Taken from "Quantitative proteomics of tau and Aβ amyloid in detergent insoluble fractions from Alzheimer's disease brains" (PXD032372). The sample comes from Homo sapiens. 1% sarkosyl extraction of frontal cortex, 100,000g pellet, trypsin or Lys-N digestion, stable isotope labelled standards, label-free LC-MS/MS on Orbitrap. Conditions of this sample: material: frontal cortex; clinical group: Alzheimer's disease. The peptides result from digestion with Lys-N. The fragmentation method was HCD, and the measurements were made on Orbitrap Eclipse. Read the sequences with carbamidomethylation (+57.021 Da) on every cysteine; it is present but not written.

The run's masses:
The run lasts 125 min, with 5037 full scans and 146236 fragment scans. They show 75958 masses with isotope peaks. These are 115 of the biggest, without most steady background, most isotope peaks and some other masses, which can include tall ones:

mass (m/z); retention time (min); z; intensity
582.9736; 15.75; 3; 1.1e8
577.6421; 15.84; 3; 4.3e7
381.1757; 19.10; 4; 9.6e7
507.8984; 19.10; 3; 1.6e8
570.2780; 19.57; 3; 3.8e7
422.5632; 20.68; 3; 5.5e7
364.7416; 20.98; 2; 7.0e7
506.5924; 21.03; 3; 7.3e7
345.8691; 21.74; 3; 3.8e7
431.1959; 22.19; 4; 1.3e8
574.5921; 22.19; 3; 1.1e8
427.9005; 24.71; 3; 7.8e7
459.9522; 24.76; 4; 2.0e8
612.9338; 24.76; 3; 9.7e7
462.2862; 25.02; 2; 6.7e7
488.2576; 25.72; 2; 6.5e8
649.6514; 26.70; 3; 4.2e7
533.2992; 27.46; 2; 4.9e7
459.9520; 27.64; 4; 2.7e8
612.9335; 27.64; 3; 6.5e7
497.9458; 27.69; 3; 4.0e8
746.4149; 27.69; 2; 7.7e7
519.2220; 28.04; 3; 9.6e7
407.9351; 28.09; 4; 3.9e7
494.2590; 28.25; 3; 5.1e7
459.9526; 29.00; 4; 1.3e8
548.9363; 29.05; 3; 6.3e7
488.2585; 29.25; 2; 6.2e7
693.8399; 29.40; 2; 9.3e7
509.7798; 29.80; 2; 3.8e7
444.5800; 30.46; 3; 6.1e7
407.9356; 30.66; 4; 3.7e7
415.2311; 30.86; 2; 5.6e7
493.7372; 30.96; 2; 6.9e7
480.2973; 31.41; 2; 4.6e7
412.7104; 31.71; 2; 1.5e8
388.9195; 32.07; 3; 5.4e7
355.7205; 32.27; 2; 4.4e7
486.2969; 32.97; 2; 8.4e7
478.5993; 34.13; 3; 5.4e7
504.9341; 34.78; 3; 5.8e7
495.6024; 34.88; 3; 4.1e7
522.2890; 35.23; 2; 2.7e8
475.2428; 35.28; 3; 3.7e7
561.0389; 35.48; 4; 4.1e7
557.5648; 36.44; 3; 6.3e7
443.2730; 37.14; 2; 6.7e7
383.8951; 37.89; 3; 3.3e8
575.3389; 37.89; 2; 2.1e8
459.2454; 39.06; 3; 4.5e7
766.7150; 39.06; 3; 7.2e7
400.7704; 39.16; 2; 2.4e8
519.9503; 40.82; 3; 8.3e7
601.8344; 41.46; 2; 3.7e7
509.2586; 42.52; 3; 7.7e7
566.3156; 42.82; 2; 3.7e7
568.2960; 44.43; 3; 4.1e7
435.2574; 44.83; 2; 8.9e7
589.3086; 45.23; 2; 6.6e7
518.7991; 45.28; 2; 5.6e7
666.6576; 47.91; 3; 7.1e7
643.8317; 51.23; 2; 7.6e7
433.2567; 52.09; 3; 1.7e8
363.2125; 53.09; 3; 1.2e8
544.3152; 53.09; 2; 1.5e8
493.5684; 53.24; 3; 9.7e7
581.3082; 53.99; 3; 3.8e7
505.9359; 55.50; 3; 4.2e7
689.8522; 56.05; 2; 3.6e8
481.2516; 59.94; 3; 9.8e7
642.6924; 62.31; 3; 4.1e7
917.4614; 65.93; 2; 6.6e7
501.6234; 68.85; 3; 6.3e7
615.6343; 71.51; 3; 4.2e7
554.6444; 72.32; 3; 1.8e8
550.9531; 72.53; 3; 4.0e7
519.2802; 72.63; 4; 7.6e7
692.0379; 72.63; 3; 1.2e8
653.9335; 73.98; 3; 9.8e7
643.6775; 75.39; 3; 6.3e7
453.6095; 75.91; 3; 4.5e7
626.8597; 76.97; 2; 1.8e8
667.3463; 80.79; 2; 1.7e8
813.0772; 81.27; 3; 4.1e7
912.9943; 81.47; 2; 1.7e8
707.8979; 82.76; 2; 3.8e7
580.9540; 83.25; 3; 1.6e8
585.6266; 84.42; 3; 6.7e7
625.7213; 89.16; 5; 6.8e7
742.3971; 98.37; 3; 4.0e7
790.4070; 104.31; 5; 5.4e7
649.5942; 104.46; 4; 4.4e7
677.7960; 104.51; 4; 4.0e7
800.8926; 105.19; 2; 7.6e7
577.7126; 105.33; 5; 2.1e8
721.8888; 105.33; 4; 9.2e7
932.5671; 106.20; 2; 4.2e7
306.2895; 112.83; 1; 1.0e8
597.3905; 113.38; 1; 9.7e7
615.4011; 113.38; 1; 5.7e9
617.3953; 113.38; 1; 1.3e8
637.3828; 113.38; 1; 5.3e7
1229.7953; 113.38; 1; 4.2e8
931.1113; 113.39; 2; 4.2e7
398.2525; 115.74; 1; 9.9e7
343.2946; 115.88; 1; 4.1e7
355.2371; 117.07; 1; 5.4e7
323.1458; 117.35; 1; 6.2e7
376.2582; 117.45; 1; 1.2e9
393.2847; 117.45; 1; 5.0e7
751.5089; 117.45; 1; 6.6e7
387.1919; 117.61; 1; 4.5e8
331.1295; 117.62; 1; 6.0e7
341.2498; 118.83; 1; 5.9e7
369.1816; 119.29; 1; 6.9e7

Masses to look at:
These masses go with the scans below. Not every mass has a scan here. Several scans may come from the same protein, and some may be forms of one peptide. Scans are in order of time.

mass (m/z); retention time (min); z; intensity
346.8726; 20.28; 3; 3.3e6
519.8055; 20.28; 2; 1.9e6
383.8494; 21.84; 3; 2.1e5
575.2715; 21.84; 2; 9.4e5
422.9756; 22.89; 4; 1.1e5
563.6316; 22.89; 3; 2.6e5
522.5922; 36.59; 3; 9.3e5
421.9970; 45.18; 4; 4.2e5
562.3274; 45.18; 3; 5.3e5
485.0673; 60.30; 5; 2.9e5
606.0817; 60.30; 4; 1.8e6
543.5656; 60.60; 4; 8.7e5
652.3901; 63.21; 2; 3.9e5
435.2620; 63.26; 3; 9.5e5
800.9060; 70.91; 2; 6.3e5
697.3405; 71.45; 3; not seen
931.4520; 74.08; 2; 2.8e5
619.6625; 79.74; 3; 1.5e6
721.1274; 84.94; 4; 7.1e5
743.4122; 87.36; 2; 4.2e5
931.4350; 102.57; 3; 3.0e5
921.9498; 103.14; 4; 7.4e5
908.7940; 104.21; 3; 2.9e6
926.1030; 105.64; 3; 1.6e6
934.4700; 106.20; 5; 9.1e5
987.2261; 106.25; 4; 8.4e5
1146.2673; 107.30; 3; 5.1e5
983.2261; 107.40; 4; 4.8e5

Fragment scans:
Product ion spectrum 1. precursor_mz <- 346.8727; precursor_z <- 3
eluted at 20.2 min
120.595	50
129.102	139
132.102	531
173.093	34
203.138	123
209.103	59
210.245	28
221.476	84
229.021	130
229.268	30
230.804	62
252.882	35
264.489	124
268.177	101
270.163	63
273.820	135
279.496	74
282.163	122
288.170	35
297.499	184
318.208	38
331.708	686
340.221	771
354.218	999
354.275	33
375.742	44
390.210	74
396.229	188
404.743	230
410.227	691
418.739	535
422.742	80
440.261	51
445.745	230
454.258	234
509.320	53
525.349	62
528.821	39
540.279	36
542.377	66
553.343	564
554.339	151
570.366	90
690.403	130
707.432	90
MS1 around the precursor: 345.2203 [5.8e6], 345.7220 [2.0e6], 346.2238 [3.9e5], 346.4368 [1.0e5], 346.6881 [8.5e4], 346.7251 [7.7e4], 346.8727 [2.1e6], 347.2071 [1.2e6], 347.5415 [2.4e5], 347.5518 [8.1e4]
Rank 1: KRITAHEAL (high)
Protein: Calcium/calmodulin-dependent protein kinase type II subunit beta (CAMK2B, Q13554)
Fragment annotation:
132.10,y1
173.09,internal-TA
203.14,y2
209.10,internal-AH
268.18,b2-NH3
354.22,b6++
410.23,b7-NH3++
418.74,b7++
445.75,b8-NH3++
454.26,b8++
540.28,y5
542.38,a5
553.34,b5-NH3
570.37,b5
690.40,b6-NH3
707.43,b6

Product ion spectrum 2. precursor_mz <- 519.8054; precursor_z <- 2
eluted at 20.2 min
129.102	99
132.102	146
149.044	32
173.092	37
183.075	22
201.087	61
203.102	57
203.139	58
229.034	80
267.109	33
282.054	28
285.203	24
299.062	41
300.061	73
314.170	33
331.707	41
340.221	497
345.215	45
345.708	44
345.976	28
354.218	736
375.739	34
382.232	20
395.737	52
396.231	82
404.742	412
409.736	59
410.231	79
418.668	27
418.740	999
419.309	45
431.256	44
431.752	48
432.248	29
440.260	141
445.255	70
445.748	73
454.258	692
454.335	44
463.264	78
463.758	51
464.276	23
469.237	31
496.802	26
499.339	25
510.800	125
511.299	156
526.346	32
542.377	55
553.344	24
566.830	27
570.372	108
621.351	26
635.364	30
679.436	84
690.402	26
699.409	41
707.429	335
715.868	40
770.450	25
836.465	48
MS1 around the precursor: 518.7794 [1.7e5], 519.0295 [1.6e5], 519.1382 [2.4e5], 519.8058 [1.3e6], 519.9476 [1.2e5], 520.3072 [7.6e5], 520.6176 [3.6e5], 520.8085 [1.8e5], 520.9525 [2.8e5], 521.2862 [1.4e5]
The same neutral mass as scan 1, in a different charge state and at about the same time. The peaks in common include scan 1's b5, b6, b6++, b7++, b8++, y1 and y2.
Rank 1: KRITAHEAL (high)
Protein: Calcium/calmodulin-dependent protein kinase type II subunit beta (CAMK2B, Q13554)
Fragment annotation:
132.10,y1
173.09,internal-TA
183.08,internal-EA-H2O
201.09,internal-EA
203.14,y2
267.11,internal-HE
285.20,b2
314.17,y3-H2O
345.22,b6-H2O++
345.71,b6-NH3++
354.22,b6++
409.74,b7-H2O++
418.74,b7++
445.26,b8-H2O++
445.75,b8-NH3++
454.26,b8++
469.24,y4
499.34,b4
510.80,parent-H2O++
511.30,parent-H2O++ M+1
542.38,a5
553.34,b5-NH3
570.37,b5
679.44,a6
690.40,b6-NH3
707.43,b6
836.47,b7

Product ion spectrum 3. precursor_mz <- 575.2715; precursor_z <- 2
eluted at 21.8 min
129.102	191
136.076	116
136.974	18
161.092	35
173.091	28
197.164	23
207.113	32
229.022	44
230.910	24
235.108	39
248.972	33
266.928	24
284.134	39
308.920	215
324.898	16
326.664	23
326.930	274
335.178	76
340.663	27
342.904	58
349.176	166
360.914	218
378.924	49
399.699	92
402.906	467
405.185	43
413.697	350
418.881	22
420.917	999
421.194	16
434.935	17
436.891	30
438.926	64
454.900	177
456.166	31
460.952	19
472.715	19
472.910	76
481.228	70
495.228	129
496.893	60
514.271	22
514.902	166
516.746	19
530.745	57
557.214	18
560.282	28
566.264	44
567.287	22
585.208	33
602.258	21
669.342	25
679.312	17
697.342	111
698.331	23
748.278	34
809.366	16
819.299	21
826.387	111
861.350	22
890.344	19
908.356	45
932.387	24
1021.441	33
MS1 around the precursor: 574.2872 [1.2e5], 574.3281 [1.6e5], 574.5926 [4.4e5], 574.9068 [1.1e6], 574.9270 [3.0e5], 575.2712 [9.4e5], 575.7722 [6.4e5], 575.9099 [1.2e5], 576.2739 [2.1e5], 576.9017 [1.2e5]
Rank 1: KLCTGHEYAA (high)
Protein: Calcium/calmodulin-dependent protein kinase type II subunit beta (CAMK2B, Q13554)
Fragment annotation:
136.08,immonium Y
161.09,y2
340.66,b6-NH3++
349.18,b6++
405.19,b7-NH3++
413.70,b7++
456.17,internal-CTGH
495.23,b8++
530.75,b9++
560.28,b5
566.26,parent-H2O++
697.34,b6
809.37,b7-NH3
826.39,b7
890.34,y8-H2O
908.36,y8
1021.44,y9

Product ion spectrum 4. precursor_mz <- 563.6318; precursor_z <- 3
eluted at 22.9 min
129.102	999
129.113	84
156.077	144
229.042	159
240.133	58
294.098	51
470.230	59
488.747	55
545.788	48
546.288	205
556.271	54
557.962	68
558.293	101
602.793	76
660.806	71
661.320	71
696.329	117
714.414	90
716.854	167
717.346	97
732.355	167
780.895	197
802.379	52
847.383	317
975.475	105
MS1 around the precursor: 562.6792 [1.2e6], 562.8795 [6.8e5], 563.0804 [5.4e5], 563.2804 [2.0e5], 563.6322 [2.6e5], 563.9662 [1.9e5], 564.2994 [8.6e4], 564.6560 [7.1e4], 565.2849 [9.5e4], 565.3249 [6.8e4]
Rank 1: KKLDSAAKDADERIE (high)
Protein: Dynactin subunit 1 (DCTN1, Q14203)
Fragment annotation:
129.10,b2++
129.11,immonium R
546.29,y4
557.96,parent-NH3+++
558.29,parent-NH3+++ M+1
602.79,y11++
661.32,y5
714.41,b7
716.85,y13++
732.36,y6
780.90,y14++
847.38,y7
975.48,y8

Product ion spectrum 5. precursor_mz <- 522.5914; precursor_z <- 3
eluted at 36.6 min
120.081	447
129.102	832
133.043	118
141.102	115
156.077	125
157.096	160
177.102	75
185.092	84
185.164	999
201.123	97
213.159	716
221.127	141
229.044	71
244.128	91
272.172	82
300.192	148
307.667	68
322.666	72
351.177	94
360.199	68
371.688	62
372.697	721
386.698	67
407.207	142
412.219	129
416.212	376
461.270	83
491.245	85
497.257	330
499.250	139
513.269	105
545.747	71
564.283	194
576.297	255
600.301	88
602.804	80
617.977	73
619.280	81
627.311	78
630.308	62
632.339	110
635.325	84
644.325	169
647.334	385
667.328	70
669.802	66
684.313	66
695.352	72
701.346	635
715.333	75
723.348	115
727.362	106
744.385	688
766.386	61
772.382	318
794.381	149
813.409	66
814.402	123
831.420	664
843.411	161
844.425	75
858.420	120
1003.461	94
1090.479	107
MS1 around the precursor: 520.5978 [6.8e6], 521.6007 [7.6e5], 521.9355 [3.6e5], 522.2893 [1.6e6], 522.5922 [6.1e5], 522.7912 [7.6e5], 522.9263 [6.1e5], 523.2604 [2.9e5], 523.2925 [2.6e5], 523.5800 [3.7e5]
Rank 1: KVTFSCAAGFGQRH (high)
Protein: Dynactin subunit 1 (DCTN1, Q14203)
Fragment annotation:
120.08,immonium F
133.04,immonium C(cam)
156.08,y1
322.67,y5++
351.18,y6++
386.70,y7++
497.26,y4
545.75,y10++
619.28,y11++
644.33,y5
669.80,y12++
684.31,y6-NH3
695.35,a6
701.35,y6
723.35,b6
766.39,a7
772.38,y7
794.38,b7
1090.48,y10

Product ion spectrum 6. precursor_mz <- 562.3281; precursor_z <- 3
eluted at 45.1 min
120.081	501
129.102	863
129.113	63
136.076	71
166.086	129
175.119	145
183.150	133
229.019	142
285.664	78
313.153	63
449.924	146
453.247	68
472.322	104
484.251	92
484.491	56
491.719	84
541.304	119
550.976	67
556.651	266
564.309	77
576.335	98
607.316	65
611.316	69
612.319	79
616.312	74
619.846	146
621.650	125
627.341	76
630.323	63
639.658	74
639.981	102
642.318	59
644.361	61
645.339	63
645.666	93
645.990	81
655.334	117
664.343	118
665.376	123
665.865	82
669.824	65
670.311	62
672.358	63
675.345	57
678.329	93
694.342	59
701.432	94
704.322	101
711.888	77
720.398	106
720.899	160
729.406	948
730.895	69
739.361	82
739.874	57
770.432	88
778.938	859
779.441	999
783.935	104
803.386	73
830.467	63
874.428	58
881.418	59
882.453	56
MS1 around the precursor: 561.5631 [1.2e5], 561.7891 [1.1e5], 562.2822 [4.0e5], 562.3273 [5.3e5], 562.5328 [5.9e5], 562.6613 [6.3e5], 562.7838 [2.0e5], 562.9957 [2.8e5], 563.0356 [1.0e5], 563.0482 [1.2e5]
Rank 1: KVQTRLEETQALLR (high)
Protein: Dynactin subunit 1 (DCTN1, Q14203)
Fragment annotation:
129.11,immonium R
175.12,y1
472.32,y4
556.65,parent-NH3+++
665.38,y11++
701.43,y6
720.40,y12-H2O++
720.90,y12-NH3++
729.41,y12++
770.43,y13-NH3++
778.94,y13++
779.44,y13++ M+1
830.47,y7

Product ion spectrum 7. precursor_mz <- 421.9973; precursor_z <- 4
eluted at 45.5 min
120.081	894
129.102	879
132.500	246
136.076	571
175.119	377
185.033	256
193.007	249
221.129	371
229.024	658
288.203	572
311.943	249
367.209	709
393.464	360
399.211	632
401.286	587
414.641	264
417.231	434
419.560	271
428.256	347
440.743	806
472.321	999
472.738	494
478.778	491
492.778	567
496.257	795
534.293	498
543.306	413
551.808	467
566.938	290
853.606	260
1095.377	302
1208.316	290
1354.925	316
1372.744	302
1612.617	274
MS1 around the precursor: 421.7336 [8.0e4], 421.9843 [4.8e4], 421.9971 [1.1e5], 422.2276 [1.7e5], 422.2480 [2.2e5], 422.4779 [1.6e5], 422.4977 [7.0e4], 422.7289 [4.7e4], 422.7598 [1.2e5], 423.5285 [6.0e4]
Rank 1: KVQTRLEETQALLR (high)
Protein: Dynactin subunit 1 (DCTN1, Q14203)
Fragment annotation:
175.12,y1
288.20,y2
401.29,y3
428.26,b7++
472.32,y4
492.78,b8++
534.29,b9-H2O++
543.31,b9++

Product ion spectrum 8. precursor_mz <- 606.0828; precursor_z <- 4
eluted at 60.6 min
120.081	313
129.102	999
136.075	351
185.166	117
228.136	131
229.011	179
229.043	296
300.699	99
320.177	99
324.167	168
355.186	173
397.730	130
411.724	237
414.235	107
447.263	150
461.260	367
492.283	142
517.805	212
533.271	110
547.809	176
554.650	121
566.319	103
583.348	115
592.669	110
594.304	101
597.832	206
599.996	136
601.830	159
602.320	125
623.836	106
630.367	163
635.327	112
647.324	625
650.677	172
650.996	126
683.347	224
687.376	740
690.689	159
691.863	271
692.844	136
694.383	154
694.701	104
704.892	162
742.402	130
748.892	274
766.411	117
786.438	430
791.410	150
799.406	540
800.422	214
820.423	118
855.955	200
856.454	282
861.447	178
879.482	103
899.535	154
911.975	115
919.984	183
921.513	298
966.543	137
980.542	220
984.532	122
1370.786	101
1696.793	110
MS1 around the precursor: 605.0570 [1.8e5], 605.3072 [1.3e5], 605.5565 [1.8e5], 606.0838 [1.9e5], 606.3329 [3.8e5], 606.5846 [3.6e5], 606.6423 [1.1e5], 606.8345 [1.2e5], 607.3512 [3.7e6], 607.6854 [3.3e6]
Rank 1: KVLNQQLTNHIRDTLPNFRN (fairly high)
Protein: Dynamin-3 (DNM3, Q9UQ16)
Fragment annotation:
120.08,immonium F
324.17,y5++
533.27,y13+++
554.65,b14+++
566.32,b5-NH3
583.35,b5
601.83,parent-NH3++++
647.32,y5
683.35,y11-NH3++
691.86,y11++
694.38,b6-NH3
748.89,y12++
799.41,y13++
855.96,y14++
856.45,y14++ M+1
861.45,y7
879.48,b15-NH3++
919.98,y15++
984.53,b17-H2O++

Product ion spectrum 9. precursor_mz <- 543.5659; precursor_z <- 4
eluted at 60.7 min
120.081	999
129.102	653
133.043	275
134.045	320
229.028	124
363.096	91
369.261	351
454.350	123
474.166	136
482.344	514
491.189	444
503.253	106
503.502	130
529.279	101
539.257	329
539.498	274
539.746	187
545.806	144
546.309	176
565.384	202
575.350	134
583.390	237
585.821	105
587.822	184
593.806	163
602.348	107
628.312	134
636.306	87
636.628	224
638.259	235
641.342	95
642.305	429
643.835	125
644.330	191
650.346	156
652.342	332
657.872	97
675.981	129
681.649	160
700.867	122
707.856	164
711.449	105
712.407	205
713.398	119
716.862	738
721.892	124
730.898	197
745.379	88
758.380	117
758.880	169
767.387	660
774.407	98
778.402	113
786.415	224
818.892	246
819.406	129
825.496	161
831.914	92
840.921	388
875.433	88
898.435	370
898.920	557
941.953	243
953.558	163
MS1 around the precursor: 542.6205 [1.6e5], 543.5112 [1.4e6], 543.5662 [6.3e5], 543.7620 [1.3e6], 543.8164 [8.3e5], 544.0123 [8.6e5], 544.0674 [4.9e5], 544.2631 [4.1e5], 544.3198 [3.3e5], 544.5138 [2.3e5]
Rank 1: RLVLTQEQLHQLHSRLIS (high)
Protein: Dynactin subunit 1 (DCTN1, Q14203)
Fragment annotation:
369.26,b3
454.35,a4
482.34,b4
545.81,y9++
546.31,y9++ M+1
565.38,b5-H2O
575.35,y5
583.39,b5
602.35,y10++
657.87,y11-NH3++
711.45,b6
712.41,y6
721.89,y12-H2O++
730.90,y12++
786.42,y13-NH3++
825.50,y7
953.56,y8

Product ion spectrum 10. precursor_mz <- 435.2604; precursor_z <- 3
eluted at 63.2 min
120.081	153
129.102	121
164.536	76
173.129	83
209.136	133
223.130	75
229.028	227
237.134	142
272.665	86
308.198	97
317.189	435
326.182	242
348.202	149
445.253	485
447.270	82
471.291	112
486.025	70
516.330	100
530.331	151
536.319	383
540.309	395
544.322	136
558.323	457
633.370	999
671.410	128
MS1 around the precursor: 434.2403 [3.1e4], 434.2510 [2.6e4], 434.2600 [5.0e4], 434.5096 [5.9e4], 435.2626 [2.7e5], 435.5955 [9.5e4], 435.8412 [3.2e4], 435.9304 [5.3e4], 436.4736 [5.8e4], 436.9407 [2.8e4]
Rank 1: KASLASLPPLHVA (fairly high)
Protein: Dynactin subunit 1 (DCTN1, Q14203)
Fragment annotation:
237.13,internal-HV
308.20,internal-LPP
317.19,y6++
326.18,y3
348.20,internal-PLH
445.25,internal-PPLH
447.27,internal-PLHV
471.29,b5
530.33,a6
536.32,y5
540.31,b6-H2O
544.32,internal-PPLHV
558.32,b6
633.37,y6
671.41,b7

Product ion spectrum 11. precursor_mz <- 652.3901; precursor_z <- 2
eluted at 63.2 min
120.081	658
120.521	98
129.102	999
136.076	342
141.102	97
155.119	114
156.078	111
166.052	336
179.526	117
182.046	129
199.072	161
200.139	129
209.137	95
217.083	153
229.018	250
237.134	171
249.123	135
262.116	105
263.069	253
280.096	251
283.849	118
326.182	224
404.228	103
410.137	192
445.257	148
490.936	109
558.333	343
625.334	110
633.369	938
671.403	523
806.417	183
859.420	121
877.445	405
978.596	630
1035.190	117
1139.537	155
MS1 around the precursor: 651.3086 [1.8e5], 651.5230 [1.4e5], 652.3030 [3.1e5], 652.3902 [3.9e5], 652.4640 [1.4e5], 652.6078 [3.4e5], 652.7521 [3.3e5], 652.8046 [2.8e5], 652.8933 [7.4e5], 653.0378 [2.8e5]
Same neutral mass as scan 10, at another charge and at about the same time. Recurring here: that scan's b7, y3 and y6.
Rank 1: KASLASLPPLHVA (fairly high)
Protein: Dynactin subunit 1 (DCTN1, Q14203)
Fragment annotation:
200.14,b2
326.18,y3
445.26,internal-PPLH
633.37,y6
671.40,b7
978.60,b10

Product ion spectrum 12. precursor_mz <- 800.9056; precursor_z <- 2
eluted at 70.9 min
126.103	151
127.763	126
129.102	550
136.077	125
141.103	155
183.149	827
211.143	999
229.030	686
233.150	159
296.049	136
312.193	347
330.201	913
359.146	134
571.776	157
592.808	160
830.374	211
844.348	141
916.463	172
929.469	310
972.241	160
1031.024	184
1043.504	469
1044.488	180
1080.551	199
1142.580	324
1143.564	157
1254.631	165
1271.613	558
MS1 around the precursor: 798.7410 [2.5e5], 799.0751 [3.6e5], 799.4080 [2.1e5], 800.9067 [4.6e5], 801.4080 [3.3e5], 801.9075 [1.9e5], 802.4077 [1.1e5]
Rank 1: KDQLDETVNVEPLT (fairly high)
Protein: Dynactin subunit 1 (DCTN1, Q14203)
Fragment annotation:
233.15,y2
312.19,y3-H2O
330.20,y3
830.37,b7
929.47,b8
1043.50,b9
1142.58,b10
1271.61,b11

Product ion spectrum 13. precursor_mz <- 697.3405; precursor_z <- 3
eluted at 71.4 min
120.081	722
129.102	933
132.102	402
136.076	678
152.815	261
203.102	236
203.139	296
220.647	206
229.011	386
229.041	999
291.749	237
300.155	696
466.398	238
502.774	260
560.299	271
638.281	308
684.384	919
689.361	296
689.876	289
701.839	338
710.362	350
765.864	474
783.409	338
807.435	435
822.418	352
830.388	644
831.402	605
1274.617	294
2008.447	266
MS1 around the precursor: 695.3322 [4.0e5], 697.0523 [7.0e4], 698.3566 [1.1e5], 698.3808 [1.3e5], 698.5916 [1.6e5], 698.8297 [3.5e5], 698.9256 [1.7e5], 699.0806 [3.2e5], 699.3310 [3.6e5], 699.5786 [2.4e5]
Rank 1: KEMAEERAESLQQEVEAL (fairly high)
Protein: Dynactin subunit 1 (DCTN1, Q14203)
Fragment annotation:
132.10,y1
203.14,y2
300.16,internal-VEA
560.30,y5
701.84,b12++
765.86,b13++
830.39,b14++
1274.62,b11

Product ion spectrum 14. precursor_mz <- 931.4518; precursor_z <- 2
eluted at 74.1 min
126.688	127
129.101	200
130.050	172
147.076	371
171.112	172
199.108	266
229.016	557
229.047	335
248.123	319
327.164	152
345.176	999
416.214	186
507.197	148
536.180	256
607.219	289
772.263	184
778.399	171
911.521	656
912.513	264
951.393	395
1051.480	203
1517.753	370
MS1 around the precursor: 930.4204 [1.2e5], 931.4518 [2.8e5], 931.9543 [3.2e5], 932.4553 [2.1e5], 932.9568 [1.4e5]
Rank 1: KDLLVENVPYCDAPTQ (fairly high)
Protein: Complex III assembly factor LYRM7 (LYRM7, Q5U5X0)
Fragment annotation:
130.05,y1-NH3
147.08,y1
171.11,internal-PT-CO
199.11,internal-PT
248.12,y2
327.16,y3-H2O
345.18,y3
416.21,y4
536.18,internal-PYCD
607.22,internal-PYCDA
911.52,b8
951.39,y8

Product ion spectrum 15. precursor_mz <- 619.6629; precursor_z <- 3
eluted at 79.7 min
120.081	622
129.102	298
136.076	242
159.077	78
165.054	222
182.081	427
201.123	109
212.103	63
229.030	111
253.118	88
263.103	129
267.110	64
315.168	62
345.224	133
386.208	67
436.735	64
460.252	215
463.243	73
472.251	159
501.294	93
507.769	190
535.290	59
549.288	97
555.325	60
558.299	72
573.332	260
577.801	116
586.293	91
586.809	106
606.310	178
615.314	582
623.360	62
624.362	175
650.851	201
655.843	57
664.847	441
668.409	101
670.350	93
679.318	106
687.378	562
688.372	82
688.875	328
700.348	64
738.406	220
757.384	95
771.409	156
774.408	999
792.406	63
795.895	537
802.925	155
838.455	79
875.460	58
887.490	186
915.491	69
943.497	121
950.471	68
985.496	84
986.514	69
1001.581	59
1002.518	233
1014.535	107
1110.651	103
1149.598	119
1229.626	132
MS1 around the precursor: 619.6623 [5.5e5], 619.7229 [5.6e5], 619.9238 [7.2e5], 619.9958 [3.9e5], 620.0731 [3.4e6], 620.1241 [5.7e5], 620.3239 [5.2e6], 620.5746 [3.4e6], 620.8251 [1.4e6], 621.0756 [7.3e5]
Rank 1: KLQGQLLSIEHEVEAY (high)
Protein: Dynamin-3 (DNM3, Q9UQ16)
Fragment annotation:
136.08,immonium Y
182.08,y1
253.12,y2
555.33,b5
624.36,b11++
668.41,b6
688.88,b12++
738.41,b13++
802.93,b14++
838.46,b15++
1110.65,b10
Probable second peptide in the scan: KRGTGGVDTAATGGVFDISNLDRLG (4+, m/z 620.07): y3 345.22, y4 460.25, y5 573.33, y6 687.38, b8 771.41, y7 774.41, y8 887.49, b10 943.50, y9 1002.52, b11 1014.54, b14 1229.63

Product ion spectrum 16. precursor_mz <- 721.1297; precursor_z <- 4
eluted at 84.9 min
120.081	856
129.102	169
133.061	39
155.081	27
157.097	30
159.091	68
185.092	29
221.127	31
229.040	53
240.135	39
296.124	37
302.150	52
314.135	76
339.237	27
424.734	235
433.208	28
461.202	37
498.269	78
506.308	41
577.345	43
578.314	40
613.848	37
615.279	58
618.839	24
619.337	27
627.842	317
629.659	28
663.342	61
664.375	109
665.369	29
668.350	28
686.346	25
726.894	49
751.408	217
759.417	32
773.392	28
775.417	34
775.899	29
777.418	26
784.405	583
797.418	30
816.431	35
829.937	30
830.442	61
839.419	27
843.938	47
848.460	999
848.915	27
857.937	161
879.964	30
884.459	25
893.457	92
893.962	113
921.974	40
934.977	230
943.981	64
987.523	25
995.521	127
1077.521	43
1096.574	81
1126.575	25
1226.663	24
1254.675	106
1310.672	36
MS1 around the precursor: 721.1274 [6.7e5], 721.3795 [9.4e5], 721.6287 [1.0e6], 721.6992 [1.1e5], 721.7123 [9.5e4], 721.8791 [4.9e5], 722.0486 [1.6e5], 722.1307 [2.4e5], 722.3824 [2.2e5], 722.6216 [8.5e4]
Rank 1: KETVSQRPGATVPTDFATFPSSAFLRA (fairly high)
Protein: Dynactin subunit 1 (DCTN1, Q14203)
Fragment annotation:
120.08,immonium F
155.08,internal-PG
157.10,internal-PS-CO
185.09,internal-PS
240.14,b2-H2O
296.12,internal-PTD-H2O
314.14,internal-PTD
424.73,y8++
433.21,internal-TFPS
461.20,internal-PTDF
498.27,y9++
506.31,y4
577.35,y5
618.84,b12-H2O++
619.34,b12-H2O++ M+1
627.84,b12++
629.66,b18+++
664.38,y6
726.89,b14++
751.41,y7
775.90,b15-NH3++
784.41,b15++
830.44,y8-H2O
848.46,y8
857.94,b16++
884.46,b17-H2O++
893.46,b17++
893.96,b17++ M+1
934.98,b18-H2O++
943.98,b18++
995.52,y9
1096.57,y10
1254.68,b12

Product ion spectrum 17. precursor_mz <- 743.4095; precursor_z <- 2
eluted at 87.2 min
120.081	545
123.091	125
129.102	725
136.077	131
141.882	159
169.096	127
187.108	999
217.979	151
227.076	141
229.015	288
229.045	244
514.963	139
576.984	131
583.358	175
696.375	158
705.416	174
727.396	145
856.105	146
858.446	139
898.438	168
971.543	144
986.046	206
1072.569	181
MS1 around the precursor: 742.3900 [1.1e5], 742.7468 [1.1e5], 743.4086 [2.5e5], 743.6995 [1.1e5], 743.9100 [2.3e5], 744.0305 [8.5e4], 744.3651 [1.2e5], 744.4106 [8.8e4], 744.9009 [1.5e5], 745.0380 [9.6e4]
Rank 1: KNLINQM[Oxidation]LTINPA (fairly high)
Protein: Calcium/calmodulin-dependent protein kinase type II subunit beta (CAMK2B, Q13554) (or a close relative)
Fragment annotation:
169.10,y2-H2O
187.11,y2
583.36,b5
858.45,b7
971.54,b8
1072.57,b9

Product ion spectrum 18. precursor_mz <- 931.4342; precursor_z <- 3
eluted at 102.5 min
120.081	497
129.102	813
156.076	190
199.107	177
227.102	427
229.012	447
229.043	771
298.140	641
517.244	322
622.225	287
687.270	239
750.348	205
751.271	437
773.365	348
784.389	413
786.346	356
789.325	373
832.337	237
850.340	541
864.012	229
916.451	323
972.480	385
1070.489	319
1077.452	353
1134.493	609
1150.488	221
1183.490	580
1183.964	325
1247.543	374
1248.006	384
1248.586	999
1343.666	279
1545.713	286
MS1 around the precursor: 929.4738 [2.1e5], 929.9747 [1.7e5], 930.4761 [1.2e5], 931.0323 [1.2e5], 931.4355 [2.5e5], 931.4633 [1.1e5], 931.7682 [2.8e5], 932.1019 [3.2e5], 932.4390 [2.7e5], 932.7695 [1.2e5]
Rank 1: KICDPGLTSFEPEALGNLVEGM[Oxidation]DFH (fairly high)
Protein: Calcium/calmodulin-dependent protein kinase type II subunit beta (CAMK2B, Q13554) (or a close relative)
Fragment annotation:
120.08,immonium F
156.08,y1
199.11,internal-EP-CO
227.10,internal-EP
298.14,internal-PEA
517.24,b4
622.23,y5
687.27,y6-CH4SO
751.27,y6
773.37,b14++
784.39,b7
832.34,y7-H2O
850.34,y7
972.48,b9
1070.49,y10-CH4SO
1077.45,y9
1134.49,y10
1248.59,b11
1545.71,b14

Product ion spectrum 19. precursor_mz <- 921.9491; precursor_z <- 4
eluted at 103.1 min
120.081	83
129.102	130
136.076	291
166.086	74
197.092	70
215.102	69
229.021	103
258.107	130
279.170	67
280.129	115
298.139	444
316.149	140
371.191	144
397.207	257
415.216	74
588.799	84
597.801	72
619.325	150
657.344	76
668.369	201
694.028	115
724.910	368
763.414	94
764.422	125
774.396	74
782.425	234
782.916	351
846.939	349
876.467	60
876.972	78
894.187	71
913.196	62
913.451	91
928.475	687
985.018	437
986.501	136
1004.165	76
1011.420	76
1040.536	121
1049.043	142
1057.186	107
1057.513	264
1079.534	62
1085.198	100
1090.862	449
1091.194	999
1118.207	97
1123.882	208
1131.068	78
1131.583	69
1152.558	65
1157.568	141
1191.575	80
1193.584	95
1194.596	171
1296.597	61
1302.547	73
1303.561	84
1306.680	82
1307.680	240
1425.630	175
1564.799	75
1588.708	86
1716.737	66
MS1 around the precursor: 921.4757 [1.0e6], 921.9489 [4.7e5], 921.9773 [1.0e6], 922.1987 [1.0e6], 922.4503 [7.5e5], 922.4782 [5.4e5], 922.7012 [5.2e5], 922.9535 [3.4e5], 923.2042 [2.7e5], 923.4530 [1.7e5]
Rank 1: [Acetyl]-ATTVTCTRFTDEYQLYEDIGKGAFSVVRRCV (fairly high)
Protein: Calcium/calmodulin-dependent protein kinase type II subunit beta (CAMK2B, Q13554)
Fragment annotation:
120.08,immonium F
136.08,immonium Y
197.09,b2-H2O
215.10,b2
298.14,b3-H2O
316.15,b3
397.21,b4-H2O
415.22,b4
619.33,y16+++
668.37,y12++
724.91,y13++
782.43,y14++
846.94,y15++
928.48,y16++
985.02,y17++
1040.54,y18-NH3++
1049.04,y18++
1057.19,y26+++
1057.51,y26+++ M+1
1090.86,y27+++
1091.19,y27+++ M+1
1123.88,y28+++
1157.57,y29+++
1296.60,b11
1425.63,b12
1588.71,b13
1716.74,b14

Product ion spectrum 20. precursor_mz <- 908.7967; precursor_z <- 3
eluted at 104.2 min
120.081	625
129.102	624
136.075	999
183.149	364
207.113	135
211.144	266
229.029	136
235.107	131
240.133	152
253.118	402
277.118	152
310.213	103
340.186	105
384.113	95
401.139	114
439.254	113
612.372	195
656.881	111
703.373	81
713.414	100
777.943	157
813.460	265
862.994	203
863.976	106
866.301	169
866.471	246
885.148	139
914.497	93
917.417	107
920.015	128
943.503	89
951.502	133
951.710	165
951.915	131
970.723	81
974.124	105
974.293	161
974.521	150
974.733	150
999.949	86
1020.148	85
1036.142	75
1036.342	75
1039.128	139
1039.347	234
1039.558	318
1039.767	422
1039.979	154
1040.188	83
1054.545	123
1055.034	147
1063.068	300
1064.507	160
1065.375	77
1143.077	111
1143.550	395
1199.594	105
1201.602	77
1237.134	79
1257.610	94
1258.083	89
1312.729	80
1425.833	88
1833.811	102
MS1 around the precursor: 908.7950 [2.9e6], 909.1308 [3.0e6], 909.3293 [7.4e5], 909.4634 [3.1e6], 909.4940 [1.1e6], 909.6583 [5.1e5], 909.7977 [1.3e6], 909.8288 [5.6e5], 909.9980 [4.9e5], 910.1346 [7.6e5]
Rank 1: KQEIIKTTEQLIEAVNNGDFEAYA (fairly high)
Protein: Calcium/calmodulin-dependent protein kinase type II subunit beta (CAMK2B, Q13554)
Fragment annotation:
120.08,b2-H2O++
136.08,immonium Y
235.11,y2-H2O
240.13,b2-NH3
253.12,y2
401.14,internal-NNGD
612.37,b5
656.88,b11++
713.41,b12++
777.94,b13++
813.46,b14++
862.99,b15++
920.02,b16++
1054.55,b19-NH3++
1063.07,b19++
1312.73,b11
1425.83,b12

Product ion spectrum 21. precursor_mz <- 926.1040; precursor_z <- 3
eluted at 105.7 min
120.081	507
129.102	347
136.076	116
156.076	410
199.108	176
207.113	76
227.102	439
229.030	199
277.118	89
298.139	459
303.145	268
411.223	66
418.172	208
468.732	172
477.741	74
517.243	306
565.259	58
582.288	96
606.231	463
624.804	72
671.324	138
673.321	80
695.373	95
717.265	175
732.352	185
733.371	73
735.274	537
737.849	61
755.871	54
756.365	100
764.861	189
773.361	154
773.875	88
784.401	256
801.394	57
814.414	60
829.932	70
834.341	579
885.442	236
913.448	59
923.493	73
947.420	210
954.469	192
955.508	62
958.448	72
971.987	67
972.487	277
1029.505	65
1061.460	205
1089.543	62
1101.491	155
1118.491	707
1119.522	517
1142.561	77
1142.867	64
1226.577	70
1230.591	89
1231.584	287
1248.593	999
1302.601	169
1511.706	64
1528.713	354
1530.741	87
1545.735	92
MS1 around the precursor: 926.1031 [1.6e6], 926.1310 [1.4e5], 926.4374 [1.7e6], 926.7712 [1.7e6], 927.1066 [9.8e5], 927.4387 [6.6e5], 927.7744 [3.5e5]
Relative to scan 18, the neutral mass is about 15.99 Da lighter. Shared peaks include scan 18's b4, b7, b9, b11, b14, b14++ and y1. Moved by the same mass: that scan's y5 to 606.23, y6 to 735.27, y7 to 834.34, y9 to 1061.46, y10 to 1118.49.
Rank 1: KICDPGLTSFEPEALGNLVEGMDFH (high)
Protein: Calcium/calmodulin-dependent protein kinase type II subunit beta (CAMK2B, Q13554) (or a close relative)
Fragment annotation:
120.08,immonium F
156.08,y1
199.11,internal-EP-CO
227.10,internal-EP
277.12,internal-FE
298.14,internal-PEA
303.15,y2
411.22,internal-PEAL
418.17,y3
477.74,b9-H2O++
517.24,b4
582.29,internal-PEALGN
606.23,y5
624.80,b11++
671.32,b6
673.32,b12++
717.27,y6-H2O
735.27,y6
737.85,b13++
764.86,y14++
773.36,b14++
784.40,b7
834.34,y7
885.44,b8
947.42,y8
954.47,b9-H2O
971.99,b18++
972.49,b9
1061.46,y9
1118.49,y10
1230.59,b11-H2O
1231.58,y11
1248.59,b11
1302.60,y12
1511.71,y14-NH3
1528.71,y14
1545.74,b14

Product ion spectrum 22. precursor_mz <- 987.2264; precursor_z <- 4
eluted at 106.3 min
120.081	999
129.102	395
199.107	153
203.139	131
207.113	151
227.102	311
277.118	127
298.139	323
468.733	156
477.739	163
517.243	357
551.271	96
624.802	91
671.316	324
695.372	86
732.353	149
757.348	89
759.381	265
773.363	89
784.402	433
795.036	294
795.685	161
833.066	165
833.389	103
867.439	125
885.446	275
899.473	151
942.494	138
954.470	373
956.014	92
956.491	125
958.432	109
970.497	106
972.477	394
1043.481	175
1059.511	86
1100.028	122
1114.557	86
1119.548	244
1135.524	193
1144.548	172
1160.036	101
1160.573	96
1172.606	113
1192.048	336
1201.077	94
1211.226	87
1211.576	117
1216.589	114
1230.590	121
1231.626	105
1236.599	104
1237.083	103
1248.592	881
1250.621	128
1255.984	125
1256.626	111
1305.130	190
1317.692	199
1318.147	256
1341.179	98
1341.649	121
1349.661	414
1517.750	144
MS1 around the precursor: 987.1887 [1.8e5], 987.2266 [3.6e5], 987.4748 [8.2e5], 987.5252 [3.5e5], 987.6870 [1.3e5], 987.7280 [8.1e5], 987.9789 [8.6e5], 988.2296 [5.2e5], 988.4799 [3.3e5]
Compared with scan 18, the neutral mass is about 1153.60 Da heavier. Shared peaks include scan 18's b4, b7, b9, b11 and b14++.
Rank 1: KICDPGLTSFEPEALGNLVEGM[Oxidation]DFHRFYFENLLA (fairly high)
Protein: Calcium/calmodulin-dependent protein kinase type II subunit beta (CAMK2B, Q13554)
Fragment annotation:
120.08,immonium F
199.11,internal-EP-CO
203.14,y2
227.10,internal-EP
277.12,internal-FE
298.14,internal-PEA
477.74,b9-H2O++
517.24,b4
551.27,b10-H2O++
624.80,b11++
671.32,b6
773.36,b14++
784.40,b7
867.44,b8-H2O
885.45,b8
954.47,b9-H2O
972.48,b9
1114.56,b21++
1119.55,b10
1135.52,y19-H2O++
1144.55,y19++
1172.61,y9
1201.08,y20++
1230.59,b11-H2O
1236.60,y21++
1237.08,b23-NH3++
1248.59,b11
1349.66,y23++

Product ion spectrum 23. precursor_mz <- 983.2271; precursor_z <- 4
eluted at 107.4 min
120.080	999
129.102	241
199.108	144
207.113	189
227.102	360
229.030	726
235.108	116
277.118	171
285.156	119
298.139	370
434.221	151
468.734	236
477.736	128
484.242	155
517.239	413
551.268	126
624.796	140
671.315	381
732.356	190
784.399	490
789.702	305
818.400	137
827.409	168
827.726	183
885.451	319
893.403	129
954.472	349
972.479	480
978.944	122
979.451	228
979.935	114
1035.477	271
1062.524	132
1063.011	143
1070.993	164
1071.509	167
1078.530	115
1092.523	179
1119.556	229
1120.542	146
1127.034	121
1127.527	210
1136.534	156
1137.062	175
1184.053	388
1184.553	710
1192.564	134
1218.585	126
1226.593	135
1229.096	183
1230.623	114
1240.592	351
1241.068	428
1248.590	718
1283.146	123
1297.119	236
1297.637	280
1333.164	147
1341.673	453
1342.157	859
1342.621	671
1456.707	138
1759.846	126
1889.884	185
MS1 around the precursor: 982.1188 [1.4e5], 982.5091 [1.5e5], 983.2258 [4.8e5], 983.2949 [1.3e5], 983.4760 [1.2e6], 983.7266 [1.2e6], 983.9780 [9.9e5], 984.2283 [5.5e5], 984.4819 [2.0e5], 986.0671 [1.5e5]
Compared with scan 22, the neutral mass is about 16.00 Da lighter. Shared peaks include that scan's b4, b6, b7, b8, b9, b10, b11 and b11++. Shifted by that mass, divided by the ion's charge: that scan's y19++ to 1136.53, y23++ to 1341.67.
Rank 1: KICDPGLTSFEPEALGNLVEGMDFHRFYFENLLA (fairly high)
Protein: Calcium/calmodulin-dependent protein kinase type II subunit beta (CAMK2B, Q13554)
Fragment annotation:
120.08,immonium F
285.16,internal-LGN
298.14,internal-PEA
434.22,b8-H2O++
477.74,b9-H2O++
517.24,b4
551.27,b10-H2O++
624.80,b11++
671.32,b6
784.40,b7
885.45,b8
954.47,b9-H2O
972.48,b9
1119.56,b10
1127.53,y19-H2O++
1136.53,y19++
1184.55,y20-NH3++
1248.59,b11
1333.16,y23-NH3++
1341.67,y23++
1759.85,y14

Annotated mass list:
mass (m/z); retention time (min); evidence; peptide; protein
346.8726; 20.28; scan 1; KRITAHEAL; CAMK2B
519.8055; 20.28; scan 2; KRITAHEAL; CAMK2B
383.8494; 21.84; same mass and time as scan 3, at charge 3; KLCTGHEYAA; CAMK2B
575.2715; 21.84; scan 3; KLCTGHEYAA; CAMK2B
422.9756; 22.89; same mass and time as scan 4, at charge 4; KKLDSAAKDADERIE; DCTN1
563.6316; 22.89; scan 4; KKLDSAAKDADERIE; DCTN1
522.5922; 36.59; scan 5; KVTFSCAAGFGQRH; DCTN1
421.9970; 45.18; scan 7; KVQTRLEETQALLR; DCTN1
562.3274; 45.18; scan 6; KVQTRLEETQALLR; DCTN1
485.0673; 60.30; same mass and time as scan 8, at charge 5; KVLNQQLTNHIRDTLPNFRN; DNM3
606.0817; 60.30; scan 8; KVLNQQLTNHIRDTLPNFRN; DNM3
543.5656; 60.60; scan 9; RLVLTQEQLHQLHSRLIS; DCTN1
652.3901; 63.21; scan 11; KASLASLPPLHVA; DCTN1
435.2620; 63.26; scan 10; KASLASLPPLHVA; DCTN1
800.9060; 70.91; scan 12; KDQLDETVNVEPLT; DCTN1
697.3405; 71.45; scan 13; KEMAEERAESLQQEVEAL; DCTN1
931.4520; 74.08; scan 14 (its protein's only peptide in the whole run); KDLLVENVPYCDAPTQ; LYRM7 (rests on one peptide)
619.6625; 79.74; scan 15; KLQGQLLSIEHEVEAY; DNM3
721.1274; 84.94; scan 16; KETVSQRPGATVPTDFATFPSSAFLRA; DCTN1
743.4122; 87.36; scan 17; KNLINQM[Oxidation]LTINPA; CAMK2B (or a close relative)
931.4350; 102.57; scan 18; KICDPGLTSFEPEALGNLVEGM[Oxidation]DFH; CAMK2B (or a close relative)
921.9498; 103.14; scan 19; [Acetyl]-ATTVTCTRFTDEYQLYEDIGKGAFSVVRRCV; CAMK2B
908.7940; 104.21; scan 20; KQEIIKTTEQLIEAVNNGDFEAYA; CAMK2B
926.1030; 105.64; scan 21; KICDPGLTSFEPEALGNLVEGMDFH; CAMK2B (or a close relative)
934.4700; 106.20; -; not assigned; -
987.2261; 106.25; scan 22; KICDPGLTSFEPEALGNLVEGM[Oxidation]DFHRFYFENLLA; CAMK2B
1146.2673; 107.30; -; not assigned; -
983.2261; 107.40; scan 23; KICDPGLTSFEPEALGNLVEGMDFHRFYFENLLA; CAMK2B

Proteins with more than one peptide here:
- Scans 1, 2, 3, 17, 18, 19, 20, 21, 22 and 23: 7 peptides of Calcium/calmodulin-dependent protein kinase type II subunit beta (CAMK2B, Q13554). These scans cover residues 2-42, 246-267 and 535-592 of its 666 residues. 2 of the peptides could also come from a close relative.
- Scans 4, 5, 6, 7, 9, 10, 11, 12, 13 and 16: 8 peptides of Dynactin subunit 1 (DCTN1, Q14203). These scans cover residues 311-328, 708-721, 978-1006, 1120-1132, 1208-1234 and 1247-1278 of its 1278 residues.
- Scans 8 and 15: 2 peptides of Dynamin-3 (DNM3, Q9UQ16). These scans cover residues 279-314 of its 869 residues.